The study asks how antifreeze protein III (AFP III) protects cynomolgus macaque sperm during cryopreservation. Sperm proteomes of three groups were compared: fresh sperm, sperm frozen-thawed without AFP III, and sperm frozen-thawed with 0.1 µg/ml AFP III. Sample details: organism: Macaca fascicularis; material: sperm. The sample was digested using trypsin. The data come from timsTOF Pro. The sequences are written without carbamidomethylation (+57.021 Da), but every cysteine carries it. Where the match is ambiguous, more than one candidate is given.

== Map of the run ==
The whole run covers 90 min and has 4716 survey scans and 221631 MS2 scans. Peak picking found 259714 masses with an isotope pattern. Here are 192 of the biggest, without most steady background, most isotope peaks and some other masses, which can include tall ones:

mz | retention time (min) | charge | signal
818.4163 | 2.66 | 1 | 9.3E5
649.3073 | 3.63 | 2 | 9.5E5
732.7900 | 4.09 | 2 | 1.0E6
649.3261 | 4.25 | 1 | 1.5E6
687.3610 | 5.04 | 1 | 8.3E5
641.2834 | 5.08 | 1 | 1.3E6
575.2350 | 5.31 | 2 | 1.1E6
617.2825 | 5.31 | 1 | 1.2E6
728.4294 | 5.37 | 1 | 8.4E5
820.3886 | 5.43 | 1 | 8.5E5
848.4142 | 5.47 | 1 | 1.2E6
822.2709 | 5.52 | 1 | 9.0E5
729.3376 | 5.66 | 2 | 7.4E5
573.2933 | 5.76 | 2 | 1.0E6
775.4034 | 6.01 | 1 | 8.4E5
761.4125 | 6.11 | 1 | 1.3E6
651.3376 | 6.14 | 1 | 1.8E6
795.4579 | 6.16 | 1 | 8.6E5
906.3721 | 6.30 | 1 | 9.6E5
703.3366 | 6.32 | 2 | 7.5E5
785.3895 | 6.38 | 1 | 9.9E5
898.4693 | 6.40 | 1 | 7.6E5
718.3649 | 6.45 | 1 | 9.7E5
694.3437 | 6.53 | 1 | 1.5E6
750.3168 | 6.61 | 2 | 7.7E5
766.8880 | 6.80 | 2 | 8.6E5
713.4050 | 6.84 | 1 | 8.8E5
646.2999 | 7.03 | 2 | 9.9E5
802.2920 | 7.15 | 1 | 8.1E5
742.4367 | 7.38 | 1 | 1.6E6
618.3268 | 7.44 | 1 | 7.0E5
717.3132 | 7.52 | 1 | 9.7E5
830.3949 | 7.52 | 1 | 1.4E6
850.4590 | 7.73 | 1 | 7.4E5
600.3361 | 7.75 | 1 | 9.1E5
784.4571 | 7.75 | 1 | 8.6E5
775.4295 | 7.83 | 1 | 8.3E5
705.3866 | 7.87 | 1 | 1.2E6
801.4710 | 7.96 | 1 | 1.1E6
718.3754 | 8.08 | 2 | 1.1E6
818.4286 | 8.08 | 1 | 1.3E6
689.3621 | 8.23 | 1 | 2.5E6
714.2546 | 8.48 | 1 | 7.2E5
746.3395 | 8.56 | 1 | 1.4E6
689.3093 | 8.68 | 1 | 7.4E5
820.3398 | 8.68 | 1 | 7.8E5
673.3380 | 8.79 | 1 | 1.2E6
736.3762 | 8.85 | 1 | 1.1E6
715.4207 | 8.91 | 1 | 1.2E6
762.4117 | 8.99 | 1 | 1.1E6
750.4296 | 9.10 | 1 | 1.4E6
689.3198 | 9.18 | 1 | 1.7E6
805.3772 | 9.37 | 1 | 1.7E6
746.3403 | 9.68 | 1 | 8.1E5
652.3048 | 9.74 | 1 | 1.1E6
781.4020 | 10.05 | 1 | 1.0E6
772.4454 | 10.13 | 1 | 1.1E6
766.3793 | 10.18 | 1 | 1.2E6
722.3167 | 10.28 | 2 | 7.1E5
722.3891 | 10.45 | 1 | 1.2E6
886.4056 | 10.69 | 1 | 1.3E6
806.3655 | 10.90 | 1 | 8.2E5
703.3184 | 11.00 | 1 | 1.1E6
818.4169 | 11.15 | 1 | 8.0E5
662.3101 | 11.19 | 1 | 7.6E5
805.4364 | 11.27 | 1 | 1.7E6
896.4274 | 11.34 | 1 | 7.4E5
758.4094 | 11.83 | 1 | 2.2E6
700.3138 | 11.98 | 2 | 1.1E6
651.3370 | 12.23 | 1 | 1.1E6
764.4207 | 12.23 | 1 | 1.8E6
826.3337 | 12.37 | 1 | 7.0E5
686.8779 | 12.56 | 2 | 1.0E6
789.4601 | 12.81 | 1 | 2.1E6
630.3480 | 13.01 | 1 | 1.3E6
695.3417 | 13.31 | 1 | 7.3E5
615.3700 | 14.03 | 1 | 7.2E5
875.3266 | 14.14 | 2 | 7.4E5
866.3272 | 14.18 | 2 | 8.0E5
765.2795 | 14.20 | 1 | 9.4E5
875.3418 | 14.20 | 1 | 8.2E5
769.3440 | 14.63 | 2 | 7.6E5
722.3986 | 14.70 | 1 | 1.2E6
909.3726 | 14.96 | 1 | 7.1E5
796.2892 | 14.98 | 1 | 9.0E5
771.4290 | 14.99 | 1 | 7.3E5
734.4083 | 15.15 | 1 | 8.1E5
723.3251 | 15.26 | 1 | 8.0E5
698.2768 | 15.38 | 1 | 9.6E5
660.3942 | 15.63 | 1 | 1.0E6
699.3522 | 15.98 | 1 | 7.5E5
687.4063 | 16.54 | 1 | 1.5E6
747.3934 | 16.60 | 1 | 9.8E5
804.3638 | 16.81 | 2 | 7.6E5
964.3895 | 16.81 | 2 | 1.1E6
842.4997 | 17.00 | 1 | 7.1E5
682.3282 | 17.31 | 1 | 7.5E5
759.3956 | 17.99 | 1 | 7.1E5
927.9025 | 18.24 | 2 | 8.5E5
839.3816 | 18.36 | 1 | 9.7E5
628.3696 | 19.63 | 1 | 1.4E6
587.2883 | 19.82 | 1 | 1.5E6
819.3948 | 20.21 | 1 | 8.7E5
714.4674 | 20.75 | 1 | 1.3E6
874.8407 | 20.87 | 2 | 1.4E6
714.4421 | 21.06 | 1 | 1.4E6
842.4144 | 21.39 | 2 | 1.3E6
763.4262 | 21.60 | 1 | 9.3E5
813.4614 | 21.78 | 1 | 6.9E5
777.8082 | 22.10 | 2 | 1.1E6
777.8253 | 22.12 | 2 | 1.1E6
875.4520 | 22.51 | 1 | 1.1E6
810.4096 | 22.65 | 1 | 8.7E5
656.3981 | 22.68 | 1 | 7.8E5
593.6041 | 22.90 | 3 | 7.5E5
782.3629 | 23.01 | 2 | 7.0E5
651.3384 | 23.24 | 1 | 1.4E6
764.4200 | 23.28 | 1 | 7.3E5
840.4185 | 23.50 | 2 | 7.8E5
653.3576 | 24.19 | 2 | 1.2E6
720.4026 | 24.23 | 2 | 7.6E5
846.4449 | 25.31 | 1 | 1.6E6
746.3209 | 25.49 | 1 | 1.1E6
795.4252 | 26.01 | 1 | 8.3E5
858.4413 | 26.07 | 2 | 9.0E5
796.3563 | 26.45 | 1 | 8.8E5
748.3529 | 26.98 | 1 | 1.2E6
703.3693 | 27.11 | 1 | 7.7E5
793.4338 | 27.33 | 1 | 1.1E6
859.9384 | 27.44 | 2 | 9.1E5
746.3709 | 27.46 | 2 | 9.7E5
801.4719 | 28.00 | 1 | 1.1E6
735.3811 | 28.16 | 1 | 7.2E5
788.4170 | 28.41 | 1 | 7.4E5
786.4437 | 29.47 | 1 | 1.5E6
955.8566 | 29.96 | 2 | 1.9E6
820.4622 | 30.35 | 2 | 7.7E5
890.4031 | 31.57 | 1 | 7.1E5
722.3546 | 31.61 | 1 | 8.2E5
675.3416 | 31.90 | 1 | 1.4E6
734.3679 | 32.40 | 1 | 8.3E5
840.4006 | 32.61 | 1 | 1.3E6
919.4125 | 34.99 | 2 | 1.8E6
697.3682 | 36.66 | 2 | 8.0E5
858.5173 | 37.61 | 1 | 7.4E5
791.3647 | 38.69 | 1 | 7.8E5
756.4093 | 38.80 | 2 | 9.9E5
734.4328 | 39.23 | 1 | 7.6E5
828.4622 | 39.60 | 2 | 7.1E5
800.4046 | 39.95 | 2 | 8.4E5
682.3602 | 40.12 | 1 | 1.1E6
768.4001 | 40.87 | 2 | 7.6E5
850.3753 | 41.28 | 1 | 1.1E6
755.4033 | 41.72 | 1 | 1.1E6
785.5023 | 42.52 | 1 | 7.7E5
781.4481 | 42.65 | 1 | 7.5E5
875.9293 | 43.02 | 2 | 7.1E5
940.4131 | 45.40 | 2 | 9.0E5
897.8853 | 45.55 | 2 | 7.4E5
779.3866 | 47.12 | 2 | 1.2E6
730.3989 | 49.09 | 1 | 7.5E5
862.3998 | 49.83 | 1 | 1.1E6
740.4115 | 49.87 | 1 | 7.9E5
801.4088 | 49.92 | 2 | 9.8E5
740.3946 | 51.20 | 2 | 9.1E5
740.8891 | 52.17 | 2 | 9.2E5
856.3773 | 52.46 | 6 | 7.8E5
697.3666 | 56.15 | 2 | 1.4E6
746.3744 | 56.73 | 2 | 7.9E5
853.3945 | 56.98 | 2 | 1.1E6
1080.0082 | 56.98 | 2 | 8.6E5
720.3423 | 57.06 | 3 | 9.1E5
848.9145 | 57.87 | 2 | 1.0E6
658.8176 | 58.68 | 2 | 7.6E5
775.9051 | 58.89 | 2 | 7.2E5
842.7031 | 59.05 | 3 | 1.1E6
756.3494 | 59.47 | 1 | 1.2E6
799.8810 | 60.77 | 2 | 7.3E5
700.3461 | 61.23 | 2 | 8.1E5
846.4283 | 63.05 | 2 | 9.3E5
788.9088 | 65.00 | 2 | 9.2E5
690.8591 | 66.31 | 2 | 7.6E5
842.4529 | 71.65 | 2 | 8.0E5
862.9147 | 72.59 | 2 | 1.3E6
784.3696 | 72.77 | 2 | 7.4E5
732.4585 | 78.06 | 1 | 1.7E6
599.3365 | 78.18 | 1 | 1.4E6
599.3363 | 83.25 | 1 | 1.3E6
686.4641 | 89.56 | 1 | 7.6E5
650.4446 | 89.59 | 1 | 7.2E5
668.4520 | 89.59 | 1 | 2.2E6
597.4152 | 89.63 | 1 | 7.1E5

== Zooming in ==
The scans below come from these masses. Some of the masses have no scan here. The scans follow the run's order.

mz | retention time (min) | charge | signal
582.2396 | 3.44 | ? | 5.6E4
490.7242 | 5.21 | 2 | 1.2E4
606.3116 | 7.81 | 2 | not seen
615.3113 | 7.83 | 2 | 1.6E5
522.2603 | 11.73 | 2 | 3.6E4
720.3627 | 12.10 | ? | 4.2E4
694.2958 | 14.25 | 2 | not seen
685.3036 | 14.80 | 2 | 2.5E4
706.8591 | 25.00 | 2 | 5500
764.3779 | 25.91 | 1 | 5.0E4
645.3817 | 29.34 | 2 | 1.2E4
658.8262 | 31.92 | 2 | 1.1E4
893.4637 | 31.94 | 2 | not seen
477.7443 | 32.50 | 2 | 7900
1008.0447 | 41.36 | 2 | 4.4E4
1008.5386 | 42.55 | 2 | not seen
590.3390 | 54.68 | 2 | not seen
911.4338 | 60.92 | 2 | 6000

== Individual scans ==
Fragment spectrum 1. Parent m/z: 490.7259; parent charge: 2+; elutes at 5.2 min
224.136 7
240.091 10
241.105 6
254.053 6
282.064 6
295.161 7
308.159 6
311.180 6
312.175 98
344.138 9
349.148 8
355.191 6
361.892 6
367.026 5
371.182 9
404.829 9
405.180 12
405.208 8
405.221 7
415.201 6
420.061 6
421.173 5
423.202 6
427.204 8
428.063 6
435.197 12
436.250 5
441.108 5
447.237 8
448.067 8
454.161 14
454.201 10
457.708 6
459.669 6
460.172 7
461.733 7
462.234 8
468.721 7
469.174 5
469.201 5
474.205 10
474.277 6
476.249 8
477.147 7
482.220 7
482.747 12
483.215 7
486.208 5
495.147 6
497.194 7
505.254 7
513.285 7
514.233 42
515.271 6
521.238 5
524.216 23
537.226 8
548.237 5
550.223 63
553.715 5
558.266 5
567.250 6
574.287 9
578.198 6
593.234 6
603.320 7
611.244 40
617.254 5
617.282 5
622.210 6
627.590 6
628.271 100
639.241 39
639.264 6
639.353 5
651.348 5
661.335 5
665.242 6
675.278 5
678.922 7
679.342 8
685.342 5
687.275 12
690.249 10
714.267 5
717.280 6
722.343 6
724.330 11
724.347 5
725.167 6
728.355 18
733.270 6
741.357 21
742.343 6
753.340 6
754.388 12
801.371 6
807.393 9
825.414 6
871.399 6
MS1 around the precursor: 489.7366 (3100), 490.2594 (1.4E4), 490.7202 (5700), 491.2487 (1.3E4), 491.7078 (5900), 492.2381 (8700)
Matches:
  [Gln->pyro-Glu]-QQLNSDHR (0.99)
Interpreted peaks: 628.27 -> y5 | 312.18 -> y2 | 514.23 -> y4 | 611.24 -> y5-NH3 | 741.36 -> y6 | 454.16 -> NSDH internal | 724.33 -> y6-NH3 | 371.18 -> y6 2+ | 537.23 -> b5-NH3 | 427.20 -> y3

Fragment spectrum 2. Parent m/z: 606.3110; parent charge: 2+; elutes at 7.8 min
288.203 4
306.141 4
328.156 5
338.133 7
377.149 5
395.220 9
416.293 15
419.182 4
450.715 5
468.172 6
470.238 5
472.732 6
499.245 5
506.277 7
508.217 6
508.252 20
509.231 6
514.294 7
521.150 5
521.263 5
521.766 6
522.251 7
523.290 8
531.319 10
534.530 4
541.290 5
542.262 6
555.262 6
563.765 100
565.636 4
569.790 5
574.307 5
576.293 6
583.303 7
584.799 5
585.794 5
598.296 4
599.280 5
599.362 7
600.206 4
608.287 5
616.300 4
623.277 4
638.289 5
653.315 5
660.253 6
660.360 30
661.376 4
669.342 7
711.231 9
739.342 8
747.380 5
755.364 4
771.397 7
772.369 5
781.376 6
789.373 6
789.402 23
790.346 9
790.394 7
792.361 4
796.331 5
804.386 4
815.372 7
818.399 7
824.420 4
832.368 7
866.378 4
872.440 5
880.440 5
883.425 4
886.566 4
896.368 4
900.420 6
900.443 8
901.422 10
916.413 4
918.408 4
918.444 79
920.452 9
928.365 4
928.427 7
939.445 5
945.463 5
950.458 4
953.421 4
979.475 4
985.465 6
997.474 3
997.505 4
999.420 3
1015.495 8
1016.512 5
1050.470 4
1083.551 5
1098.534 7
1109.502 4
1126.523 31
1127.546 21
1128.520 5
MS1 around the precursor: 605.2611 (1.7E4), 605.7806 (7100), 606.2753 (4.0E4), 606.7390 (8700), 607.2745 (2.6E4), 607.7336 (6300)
Matches:
  LT[Dehydrated]PEEEDRLK (0.90)
Interpreted peaks: 918.44 -> y7 | 660.36 -> y5 | 789.40 -> y6 | 508.25 -> y8 2+ | 416.29 -> y3 | 901.42 -> y7-NH3 | 531.32 -> y4 | 1015.50 -> y8 | 514.29 -> y4-NH3 | 771.40 -> y6-H2O | 1098.53 -> y9 | 772.37 -> y6-NH3 | 499.25 -> y8-H2O 2+ | 796.33 -> b7 | 600.21 -> PEEED internal

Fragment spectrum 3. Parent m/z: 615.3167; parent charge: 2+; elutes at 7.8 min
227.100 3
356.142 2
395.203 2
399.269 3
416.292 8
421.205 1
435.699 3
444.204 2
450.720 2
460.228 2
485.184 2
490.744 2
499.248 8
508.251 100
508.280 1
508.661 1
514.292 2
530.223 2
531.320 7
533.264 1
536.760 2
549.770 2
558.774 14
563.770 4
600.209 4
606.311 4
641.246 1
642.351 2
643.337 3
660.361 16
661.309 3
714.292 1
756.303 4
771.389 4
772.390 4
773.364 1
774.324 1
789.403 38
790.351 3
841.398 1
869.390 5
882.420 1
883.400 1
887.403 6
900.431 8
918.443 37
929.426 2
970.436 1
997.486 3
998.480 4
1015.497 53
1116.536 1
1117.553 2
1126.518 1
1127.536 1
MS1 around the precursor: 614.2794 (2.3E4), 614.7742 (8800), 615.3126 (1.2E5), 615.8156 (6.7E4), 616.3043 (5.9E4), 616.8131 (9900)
Relative to scan 2, this peptide measures about 18.01 Da heavier. Recurring here: that scan's y3, y4, y5, y6, y7, y8 and y8 2+. Shifted by that mass: that scan's y9 to 1116.54.
Matches:
  LTPEEEDRLK (0.99)
Interpreted peaks: 508.25 -> y8 2+ | 1015.50 -> y8 | 789.40 -> y6 | 918.44 -> y7 | 660.36 -> y5 | 558.77 -> y9 2+ | 416.29 -> y3 | 900.43 -> y7-H2O | 499.25 -> y8-H2O 2+ | 531.32 -> y4 | 606.31 -> parent-H2O 2+ | 771.39 -> y6-H2O | 756.30 -> PEEEDR internal | 600.21 -> PEEED internal | 997.49 -> y8-H2O | 643.34 -> y5-NH3 | 227.10 -> PE internal | 399.27 -> y3-NH3 | 356.14 -> PEE internal | 642.35 -> y5-H2O | 450.72 -> y7-H2O 2+ | 549.77 -> y9-H2O 2+ | 485.18 -> PEEE internal | 514.29 -> y4-NH3 | 395.20 -> y6 2+ | 970.44 -> b8 | 533.26 -> b9-H2O 2+ | 1116.54 -> y9

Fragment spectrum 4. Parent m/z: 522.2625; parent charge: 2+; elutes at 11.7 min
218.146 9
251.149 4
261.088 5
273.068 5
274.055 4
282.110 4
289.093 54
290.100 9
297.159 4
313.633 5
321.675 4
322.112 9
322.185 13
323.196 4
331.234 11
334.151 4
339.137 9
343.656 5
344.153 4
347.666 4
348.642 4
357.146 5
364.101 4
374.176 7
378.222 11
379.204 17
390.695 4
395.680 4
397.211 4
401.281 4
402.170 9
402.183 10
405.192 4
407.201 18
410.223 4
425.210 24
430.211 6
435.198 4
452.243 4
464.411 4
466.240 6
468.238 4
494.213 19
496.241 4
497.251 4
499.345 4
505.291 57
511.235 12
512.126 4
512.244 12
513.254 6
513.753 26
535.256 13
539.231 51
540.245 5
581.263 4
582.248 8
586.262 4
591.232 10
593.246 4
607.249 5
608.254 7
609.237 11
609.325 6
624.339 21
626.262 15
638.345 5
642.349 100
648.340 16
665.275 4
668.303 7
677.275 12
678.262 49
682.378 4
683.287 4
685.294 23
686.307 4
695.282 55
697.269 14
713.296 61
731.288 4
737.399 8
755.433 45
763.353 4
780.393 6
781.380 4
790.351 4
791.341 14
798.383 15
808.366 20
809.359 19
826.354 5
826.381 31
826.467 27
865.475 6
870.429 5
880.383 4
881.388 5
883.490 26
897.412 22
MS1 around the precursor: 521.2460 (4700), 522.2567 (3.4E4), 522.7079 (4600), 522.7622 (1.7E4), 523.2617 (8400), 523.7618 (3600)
Matches:
  CGAIHSSIAK (0.99)
Interpreted peaks: 642.35 -> y6 | 713.30 -> b7 | 505.29 -> y5 | 695.28 -> b7-H2O | 289.09 -> b3 | 539.23 -> b5 | 755.43 -> y7 | 826.38 -> b8 | 826.47 -> y8 | 883.49 -> y9 | 513.75 -> parent-NH3 2+ | 425.21 -> IHSS internal | 897.41 -> b9 | 624.34 -> y6-H2O | 808.37 -> b8-H2O | 379.20 -> GAIH internal | 798.38 -> a8 | 626.26 -> b6 | 322.19 -> AIH internal | 511.24 -> a5 | 331.23 -> y3 | 378.22 -> y7 2+ | 218.15 -> y2 | 402.17 -> b4 | 608.25 -> b6-H2O | 513.25 -> parent-H2O 2+ | 865.48 -> y9-H2O | 313.63 -> b6 2+ | 357.15 -> b7 2+ | 321.68 -> y6 2+ | 251.15 -> IH internal

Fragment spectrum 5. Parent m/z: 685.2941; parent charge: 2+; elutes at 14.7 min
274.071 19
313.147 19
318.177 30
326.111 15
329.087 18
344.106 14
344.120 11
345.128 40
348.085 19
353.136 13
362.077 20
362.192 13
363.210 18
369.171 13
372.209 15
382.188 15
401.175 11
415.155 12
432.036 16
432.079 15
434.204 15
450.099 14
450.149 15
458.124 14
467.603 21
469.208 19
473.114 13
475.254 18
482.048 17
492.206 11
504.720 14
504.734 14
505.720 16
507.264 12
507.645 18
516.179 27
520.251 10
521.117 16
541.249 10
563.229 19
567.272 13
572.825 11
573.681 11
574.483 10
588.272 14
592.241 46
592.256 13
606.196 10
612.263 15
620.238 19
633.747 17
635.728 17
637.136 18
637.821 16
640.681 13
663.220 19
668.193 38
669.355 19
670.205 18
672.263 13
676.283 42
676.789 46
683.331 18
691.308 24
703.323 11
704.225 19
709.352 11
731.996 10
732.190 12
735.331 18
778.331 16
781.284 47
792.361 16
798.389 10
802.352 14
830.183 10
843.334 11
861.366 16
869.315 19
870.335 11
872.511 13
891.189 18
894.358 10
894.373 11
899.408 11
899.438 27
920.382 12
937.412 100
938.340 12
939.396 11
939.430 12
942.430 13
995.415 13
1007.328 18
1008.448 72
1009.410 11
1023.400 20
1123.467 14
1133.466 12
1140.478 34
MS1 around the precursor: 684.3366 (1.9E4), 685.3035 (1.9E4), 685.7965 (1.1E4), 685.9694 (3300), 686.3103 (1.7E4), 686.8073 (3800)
Matches: not identified

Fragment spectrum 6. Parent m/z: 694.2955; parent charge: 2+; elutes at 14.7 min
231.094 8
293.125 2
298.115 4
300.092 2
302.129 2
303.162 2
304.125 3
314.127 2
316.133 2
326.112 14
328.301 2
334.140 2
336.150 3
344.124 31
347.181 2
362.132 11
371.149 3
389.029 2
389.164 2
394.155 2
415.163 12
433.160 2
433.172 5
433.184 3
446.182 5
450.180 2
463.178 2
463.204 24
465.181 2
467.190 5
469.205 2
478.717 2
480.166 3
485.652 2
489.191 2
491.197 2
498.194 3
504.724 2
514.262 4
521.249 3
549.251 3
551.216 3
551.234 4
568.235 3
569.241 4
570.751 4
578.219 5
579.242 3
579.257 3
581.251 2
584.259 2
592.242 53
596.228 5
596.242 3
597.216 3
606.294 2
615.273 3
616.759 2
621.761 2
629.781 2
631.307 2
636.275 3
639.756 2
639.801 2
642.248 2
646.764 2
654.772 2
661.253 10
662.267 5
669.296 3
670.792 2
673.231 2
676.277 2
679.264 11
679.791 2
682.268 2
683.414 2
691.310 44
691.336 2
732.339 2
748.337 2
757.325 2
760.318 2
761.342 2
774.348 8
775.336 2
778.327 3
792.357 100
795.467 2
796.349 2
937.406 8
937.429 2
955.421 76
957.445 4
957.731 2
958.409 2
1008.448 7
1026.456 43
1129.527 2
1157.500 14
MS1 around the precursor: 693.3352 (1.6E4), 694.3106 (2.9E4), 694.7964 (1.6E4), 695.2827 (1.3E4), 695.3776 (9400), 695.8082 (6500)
Matches:
  ETMAYTVECQR (0.99)
Interpreted peaks: 792.36 -> y6 | 955.42 -> y7 | 592.24 -> y4 | 691.31 -> y5 | 1026.46 -> y8 | 344.12 -> b3-H2O | 463.20 -> y3 | 1157.50 -> y9 | 415.16 -> b4-H2O | 679.26 -> b6-H2O | 362.13 -> b3 | 774.35 -> y6-H2O | 231.09 -> b2 | 1008.45 -> y8-H2O | 433.17 -> b4 | 578.22 -> b5-H2O | 446.18 -> y3-NH3 | 467.19 -> TMAY internal | 570.75 -> y9-NH3 2+ | 336.15 -> AYT internal | 568.24 -> a5 | 778.33 -> b7-H2O | 596.24 -> b5 | 579.26 -> y9 2+ | 469.21 -> y7-H2O 2+ | 775.34 -> y6-NH3 | 937.43 -> y7-H2O | 334.14 -> a3 | 796.35 -> b7 | 504.72 -> y8-H2O 2+ | 629.78 -> y10 2+

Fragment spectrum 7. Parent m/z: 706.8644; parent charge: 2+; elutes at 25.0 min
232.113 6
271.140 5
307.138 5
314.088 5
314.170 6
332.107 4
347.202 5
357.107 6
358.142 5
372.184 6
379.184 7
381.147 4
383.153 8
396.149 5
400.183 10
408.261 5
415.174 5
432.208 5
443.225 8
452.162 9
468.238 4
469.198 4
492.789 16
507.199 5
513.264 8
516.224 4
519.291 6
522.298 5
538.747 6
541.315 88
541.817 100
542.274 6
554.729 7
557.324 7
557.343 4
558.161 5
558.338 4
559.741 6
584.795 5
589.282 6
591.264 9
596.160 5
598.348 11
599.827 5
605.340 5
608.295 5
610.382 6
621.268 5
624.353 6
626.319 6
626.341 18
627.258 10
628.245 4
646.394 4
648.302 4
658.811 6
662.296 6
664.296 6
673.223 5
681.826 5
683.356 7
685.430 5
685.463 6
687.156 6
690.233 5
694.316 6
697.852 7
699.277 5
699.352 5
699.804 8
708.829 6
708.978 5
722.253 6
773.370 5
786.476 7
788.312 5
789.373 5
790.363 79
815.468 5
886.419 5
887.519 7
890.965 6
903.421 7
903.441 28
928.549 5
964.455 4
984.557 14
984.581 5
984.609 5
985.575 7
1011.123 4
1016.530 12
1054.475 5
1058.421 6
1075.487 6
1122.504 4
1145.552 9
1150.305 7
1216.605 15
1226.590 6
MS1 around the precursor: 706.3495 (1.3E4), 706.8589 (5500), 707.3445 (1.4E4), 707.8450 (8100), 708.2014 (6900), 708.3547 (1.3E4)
Matches:
  TDDPPTTKPLTAR (0.99)
Interpreted peaks: 541.82 -> y10 2+ iso1 | 541.32 -> y10 2+ | 492.79 -> y9 2+ | 627.26 -> b6 | 697.85 -> parent-H2O 2+ | 786.48 -> y7 | 887.52 -> y8 | 347.20 -> y3 | 685.43 -> y6 | 984.58 -> y9 | 332.11 -> b3 | 557.34 -> y5

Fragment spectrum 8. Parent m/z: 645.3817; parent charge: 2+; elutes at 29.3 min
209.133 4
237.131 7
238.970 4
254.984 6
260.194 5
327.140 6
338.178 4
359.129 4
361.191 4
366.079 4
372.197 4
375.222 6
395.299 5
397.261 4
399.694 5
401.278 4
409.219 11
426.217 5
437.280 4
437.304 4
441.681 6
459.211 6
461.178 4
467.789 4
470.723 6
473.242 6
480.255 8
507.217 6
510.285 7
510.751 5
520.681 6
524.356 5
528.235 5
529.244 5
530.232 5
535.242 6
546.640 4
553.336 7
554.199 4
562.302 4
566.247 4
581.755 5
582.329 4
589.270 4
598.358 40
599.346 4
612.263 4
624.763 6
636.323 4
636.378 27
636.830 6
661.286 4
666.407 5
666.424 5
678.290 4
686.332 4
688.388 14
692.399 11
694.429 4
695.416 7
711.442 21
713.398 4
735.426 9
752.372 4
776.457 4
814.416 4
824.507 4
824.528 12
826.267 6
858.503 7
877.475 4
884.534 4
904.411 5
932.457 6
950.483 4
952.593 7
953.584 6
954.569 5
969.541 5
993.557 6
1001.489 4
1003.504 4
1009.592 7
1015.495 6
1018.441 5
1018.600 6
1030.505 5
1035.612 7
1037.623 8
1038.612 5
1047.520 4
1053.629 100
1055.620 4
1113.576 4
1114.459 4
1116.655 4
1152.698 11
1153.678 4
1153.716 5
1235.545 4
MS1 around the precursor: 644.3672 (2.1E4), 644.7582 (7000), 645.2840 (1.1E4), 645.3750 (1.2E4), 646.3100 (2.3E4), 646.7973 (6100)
Matches:
  HVTQIIPLVNR (0.99)
Interpreted peaks: 1053.63 -> y9 | 598.36 -> y5 | 636.38 -> parent-H2O 2+ | 711.44 -> y6 | 824.53 -> y7 | 692.40 -> b6 | 1152.70 -> y10 | 237.13 -> b2 | 952.59 -> y8 | 1035.61 -> y9-H2O | 437.30 -> IIPL internal | 209.13 -> a2 | 338.18 -> b3 | 884.53 -> b8-H2O

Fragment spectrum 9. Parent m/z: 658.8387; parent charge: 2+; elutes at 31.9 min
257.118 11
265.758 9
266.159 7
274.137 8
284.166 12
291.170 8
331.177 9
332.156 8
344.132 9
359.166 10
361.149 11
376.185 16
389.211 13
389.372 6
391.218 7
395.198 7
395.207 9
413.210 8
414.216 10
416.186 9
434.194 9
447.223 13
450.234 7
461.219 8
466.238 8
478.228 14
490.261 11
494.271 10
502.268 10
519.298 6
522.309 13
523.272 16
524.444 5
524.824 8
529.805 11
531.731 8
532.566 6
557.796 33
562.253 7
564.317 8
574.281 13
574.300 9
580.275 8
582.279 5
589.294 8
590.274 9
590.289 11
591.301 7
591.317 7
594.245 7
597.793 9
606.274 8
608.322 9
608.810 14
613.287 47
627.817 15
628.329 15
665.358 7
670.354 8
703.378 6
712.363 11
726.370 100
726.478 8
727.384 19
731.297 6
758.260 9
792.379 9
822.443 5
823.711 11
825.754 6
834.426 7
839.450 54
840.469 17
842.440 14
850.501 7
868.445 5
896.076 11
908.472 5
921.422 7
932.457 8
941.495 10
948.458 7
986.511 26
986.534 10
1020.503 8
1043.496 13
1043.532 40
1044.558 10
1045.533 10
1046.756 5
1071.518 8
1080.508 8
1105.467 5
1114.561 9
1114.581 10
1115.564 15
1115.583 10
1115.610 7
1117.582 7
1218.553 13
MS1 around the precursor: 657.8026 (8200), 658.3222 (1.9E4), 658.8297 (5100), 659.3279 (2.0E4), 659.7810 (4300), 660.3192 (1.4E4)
Matches:
  TTAGFIIEAEHK (0.99)
Interpreted peaks: 726.37 -> y6 | 839.45 -> y7 | 613.29 -> y5 | 1043.53 -> y9 | 557.80 -> y10 2+ | 478.23 -> b5 | 284.17 -> y2 | 986.53 -> y8 | 1115.58 -> y10 iso1 | 1114.58 -> y10 | 395.21 -> y3-H2O | 608.32 -> y11 2+ | 274.14 -> b3 | 466.24 -> y4-H2O | 413.21 -> y3 | 450.23 -> a5 | 266.16 -> y2-H2O | 591.32 -> b6 | 822.44 -> y7-NH3

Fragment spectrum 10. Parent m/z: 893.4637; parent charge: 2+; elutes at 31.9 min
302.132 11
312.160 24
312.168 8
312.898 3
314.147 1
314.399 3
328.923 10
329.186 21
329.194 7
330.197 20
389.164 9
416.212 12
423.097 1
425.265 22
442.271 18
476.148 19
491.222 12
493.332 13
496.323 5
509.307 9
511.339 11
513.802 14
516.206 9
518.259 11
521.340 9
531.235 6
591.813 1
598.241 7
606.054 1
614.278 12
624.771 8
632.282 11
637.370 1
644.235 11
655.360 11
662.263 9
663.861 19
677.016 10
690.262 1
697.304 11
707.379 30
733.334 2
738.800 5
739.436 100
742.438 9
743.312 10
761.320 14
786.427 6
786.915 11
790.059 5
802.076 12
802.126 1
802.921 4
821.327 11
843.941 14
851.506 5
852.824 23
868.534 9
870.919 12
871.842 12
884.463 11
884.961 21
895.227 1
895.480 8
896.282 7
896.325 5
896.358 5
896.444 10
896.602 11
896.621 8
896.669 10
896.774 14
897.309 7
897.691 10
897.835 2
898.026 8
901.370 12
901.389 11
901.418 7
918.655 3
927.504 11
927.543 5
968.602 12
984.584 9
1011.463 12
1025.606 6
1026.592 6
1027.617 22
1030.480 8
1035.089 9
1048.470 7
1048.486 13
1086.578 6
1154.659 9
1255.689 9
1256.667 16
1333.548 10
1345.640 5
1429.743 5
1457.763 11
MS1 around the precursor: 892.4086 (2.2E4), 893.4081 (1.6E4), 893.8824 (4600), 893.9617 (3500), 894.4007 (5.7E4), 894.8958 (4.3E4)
Matches:
  VDSASATEGTKPSLLPGR (0.99)
Interpreted peaks: 739.44 -> y7 | 707.38 -> y14 2+ | 884.96 -> parent-NH3 2+ | 663.86 -> y13 2+ | 442.27 -> y4 | 761.32 -> b8 | 843.94 -> y17 2+ | 614.28 -> b7-H2O | 968.60 -> y9 | 416.21 -> EGTK internal | 884.46 -> parent-H2O 2+ | 1457.76 -> b15 | 901.39 -> b10-H2O | 655.36 -> y13-NH3 2+ | 302.13 -> b3 | 632.28 -> b7 | 743.31 -> b8-H2O | 389.16 -> SATE internal | 1255.69 -> y12 | 1154.66 -> y11 | 1030.48 -> b11-NH3 | 312.17 -> y3-NH3 | 329.19 -> y3 | 786.43 -> y16 2+ | 531.24 -> b6 | 1025.61 -> y10 | 1429.74 -> a15 | 733.33 -> a8

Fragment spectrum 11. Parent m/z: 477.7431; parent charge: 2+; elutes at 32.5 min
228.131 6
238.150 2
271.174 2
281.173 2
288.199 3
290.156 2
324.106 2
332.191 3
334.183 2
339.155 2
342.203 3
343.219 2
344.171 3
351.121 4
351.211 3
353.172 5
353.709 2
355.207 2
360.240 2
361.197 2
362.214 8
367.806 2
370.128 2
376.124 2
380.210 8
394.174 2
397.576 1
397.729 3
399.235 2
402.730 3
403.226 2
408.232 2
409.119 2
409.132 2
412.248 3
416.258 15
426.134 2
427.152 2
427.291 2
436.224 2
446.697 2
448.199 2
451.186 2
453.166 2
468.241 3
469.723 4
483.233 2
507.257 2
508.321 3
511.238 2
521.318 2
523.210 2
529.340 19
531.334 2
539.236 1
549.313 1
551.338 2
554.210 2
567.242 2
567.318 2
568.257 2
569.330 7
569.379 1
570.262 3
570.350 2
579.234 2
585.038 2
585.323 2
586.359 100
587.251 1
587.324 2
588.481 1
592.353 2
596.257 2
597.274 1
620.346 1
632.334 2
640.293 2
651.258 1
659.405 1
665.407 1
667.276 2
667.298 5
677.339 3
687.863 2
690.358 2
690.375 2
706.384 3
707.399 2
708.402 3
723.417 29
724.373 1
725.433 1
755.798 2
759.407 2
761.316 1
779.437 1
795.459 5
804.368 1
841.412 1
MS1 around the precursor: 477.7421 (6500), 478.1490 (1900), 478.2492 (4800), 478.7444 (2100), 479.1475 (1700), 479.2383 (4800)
Matches:
  CAHGIGAIR (0.99)
Interpreted peaks: 586.36 -> y6 | 723.42 -> y7 | 529.34 -> y5 | 416.26 -> y4 | 362.21 -> y7 2+ | 569.33 -> y6-NH3 | 228.13 -> GIG internal | 667.30 -> b7 | 351.12 -> b3-H2O | 288.20 -> y2 | 397.73 -> y8 2+ | 706.38 -> y7-NH3 | 271.17 -> y2-NH3 | 399.24 -> y4-NH3 | 596.26 -> b6 | 511.24 -> a5 | 568.26 -> a6 | 539.24 -> b5

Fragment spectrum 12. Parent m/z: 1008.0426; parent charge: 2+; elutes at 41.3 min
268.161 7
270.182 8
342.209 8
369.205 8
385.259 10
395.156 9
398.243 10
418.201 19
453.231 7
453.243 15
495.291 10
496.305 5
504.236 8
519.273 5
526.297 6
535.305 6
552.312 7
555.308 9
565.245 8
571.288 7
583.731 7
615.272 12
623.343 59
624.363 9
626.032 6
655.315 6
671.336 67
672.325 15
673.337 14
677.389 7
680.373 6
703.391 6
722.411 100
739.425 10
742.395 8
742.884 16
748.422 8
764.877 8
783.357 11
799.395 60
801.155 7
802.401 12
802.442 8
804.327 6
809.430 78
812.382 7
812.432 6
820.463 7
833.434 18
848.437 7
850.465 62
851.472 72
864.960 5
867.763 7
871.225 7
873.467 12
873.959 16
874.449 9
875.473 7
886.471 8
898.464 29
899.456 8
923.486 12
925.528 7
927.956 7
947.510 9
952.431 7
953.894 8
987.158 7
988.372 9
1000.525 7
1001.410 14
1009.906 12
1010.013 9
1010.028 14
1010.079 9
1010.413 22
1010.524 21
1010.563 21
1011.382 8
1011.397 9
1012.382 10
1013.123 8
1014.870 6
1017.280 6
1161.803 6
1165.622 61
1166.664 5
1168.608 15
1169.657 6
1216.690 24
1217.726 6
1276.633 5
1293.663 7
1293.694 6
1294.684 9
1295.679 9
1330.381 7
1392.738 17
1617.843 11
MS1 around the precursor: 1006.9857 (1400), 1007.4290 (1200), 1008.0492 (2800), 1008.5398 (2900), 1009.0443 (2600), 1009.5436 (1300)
Matches:
  GLVQPGAVQPGLVQPGVDQR (0.99)
Interpreted peaks: 722.41 -> b8 | 809.43 -> y16 2+ | 671.34 -> y6 | 850.47 -> b9 | 1165.62 -> y11 | 799.40 -> y7 | 623.34 -> b7 | 898.46 -> y8 | 1216.69 -> b13 | 418.20 -> y3 | 833.43 -> b9-NH3 | 1392.74 -> y13 | 453.24 -> PGAVQ internal | 873.47 -> y17 2+ | 1617.84 -> y16 | 398.24 -> b4 | 495.29 -> b5 | 947.51 -> b10 | 270.18 -> b3 | 552.31 -> b6 | 268.16 -> PGL internal | 1293.69 -> y12 | 864.96 -> y17-NH3 2+ | 1276.63 -> y12-NH3

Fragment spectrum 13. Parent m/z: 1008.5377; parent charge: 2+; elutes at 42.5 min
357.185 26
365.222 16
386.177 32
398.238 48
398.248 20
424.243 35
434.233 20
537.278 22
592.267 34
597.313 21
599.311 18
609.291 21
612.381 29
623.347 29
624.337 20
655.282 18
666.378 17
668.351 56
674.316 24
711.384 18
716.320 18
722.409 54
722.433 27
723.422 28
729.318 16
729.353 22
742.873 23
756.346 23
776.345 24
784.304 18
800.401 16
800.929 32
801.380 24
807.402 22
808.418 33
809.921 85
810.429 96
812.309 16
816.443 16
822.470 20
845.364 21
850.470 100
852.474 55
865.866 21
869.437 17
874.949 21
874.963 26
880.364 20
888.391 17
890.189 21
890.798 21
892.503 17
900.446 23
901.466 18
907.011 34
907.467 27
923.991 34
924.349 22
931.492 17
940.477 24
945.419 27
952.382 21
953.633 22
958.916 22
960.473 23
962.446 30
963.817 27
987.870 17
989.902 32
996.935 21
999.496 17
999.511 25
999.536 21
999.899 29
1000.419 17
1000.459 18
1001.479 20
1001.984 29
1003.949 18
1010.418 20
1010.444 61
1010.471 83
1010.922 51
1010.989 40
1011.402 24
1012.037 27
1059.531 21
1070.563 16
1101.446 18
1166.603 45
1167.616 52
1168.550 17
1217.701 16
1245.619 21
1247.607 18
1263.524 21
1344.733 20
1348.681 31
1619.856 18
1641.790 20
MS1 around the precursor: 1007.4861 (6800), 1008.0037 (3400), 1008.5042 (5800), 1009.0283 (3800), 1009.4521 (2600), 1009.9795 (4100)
Matches: no confident match

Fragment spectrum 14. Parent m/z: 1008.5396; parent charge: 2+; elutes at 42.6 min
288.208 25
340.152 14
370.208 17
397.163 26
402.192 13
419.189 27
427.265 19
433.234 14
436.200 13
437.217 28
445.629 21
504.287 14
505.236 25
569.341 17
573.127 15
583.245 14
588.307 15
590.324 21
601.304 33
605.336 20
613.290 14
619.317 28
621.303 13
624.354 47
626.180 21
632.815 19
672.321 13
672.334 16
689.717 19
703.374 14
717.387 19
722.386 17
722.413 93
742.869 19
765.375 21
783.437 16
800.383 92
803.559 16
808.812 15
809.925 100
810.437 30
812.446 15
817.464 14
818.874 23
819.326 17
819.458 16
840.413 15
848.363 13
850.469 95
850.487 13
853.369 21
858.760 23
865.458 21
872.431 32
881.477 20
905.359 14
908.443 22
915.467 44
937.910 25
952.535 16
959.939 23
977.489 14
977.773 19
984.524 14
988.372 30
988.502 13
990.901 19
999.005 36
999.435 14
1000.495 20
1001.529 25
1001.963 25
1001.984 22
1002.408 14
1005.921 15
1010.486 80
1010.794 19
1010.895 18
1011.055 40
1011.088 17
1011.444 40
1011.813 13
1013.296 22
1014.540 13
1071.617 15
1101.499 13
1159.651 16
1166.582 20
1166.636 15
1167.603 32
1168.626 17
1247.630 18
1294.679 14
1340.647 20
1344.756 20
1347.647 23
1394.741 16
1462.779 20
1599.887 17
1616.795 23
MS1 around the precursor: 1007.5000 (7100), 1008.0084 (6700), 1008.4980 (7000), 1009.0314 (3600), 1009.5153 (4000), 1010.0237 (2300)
Matches: unknown

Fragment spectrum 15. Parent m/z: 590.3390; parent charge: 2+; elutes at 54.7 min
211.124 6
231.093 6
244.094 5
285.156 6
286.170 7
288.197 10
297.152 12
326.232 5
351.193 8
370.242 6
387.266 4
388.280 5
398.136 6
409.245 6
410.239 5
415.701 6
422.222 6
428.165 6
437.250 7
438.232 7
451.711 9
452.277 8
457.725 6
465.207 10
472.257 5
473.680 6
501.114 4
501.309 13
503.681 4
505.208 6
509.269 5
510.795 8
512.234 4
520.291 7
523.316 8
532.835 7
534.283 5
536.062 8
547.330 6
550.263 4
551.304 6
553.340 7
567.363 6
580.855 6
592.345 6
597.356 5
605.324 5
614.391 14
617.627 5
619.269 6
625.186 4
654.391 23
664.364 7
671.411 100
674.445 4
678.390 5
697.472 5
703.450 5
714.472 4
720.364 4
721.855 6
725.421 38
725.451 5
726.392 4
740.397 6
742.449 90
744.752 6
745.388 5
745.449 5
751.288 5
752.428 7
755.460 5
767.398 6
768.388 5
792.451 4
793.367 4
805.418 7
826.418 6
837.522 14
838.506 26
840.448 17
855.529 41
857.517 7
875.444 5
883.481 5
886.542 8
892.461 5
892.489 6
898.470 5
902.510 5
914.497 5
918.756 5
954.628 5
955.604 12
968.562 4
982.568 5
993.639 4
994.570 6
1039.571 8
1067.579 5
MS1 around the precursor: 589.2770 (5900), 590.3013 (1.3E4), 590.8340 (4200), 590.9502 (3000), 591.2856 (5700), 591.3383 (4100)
Matches: unidentified

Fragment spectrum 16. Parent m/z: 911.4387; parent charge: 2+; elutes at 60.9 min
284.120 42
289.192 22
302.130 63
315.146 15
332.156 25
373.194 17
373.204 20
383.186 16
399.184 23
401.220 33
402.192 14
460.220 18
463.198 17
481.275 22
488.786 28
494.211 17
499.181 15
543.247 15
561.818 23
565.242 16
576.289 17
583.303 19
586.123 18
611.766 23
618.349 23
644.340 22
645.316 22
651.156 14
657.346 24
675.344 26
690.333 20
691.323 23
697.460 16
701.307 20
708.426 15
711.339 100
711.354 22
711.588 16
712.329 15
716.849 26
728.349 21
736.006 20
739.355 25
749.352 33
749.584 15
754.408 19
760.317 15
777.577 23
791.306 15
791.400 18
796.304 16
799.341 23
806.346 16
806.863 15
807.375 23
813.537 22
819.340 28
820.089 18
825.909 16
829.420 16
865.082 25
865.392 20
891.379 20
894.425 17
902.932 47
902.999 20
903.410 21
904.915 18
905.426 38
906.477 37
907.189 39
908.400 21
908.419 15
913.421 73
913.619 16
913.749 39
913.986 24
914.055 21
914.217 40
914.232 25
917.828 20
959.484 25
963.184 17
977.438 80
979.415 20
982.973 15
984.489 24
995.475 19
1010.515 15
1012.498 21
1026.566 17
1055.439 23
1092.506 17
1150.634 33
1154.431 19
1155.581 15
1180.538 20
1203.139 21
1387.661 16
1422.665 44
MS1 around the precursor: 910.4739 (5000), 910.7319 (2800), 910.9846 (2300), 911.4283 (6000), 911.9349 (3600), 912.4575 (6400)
Matches:
  ATEVPFSIATDNLQCR (0.65)
  anything else (0.35)
Interpreted peaks: 711.34 -> y12 2+ | 977.44 -> y8 | 302.13 -> b3 | 902.93 -> parent-NH3 2+ | 284.12 -> b3-H2O | 645.32 -> b6 | 690.33 -> y5 | 463.20 -> y3 | 576.29 -> y4 | 383.19 -> b4-H2O

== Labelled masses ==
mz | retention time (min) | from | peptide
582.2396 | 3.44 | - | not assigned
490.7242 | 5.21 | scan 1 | [Gln->pyro-Glu]-QQLNSDHR
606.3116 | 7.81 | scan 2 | LT[Dehydrated]PEEEDRLK
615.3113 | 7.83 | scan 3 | LTPEEEDRLK
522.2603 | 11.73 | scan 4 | CGAIHSSIAK
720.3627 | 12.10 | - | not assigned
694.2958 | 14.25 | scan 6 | ETMAYTVECQR
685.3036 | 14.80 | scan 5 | not assigned
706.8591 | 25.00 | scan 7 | TDDPPTTKPLTAR
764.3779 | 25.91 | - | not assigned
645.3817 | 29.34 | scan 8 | HVTQIIPLVNR
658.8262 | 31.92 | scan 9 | TTAGFIIEAEHK
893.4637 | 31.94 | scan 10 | VDSASATEGTKPSLLPGR
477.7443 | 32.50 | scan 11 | CAHGIGAIR
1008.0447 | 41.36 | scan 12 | GLVQPGAVQPGLVQPGVDQR
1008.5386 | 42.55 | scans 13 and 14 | not assigned
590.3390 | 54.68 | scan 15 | not assigned
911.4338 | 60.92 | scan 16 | ATEVPFSIATDNLQCR (uncertain)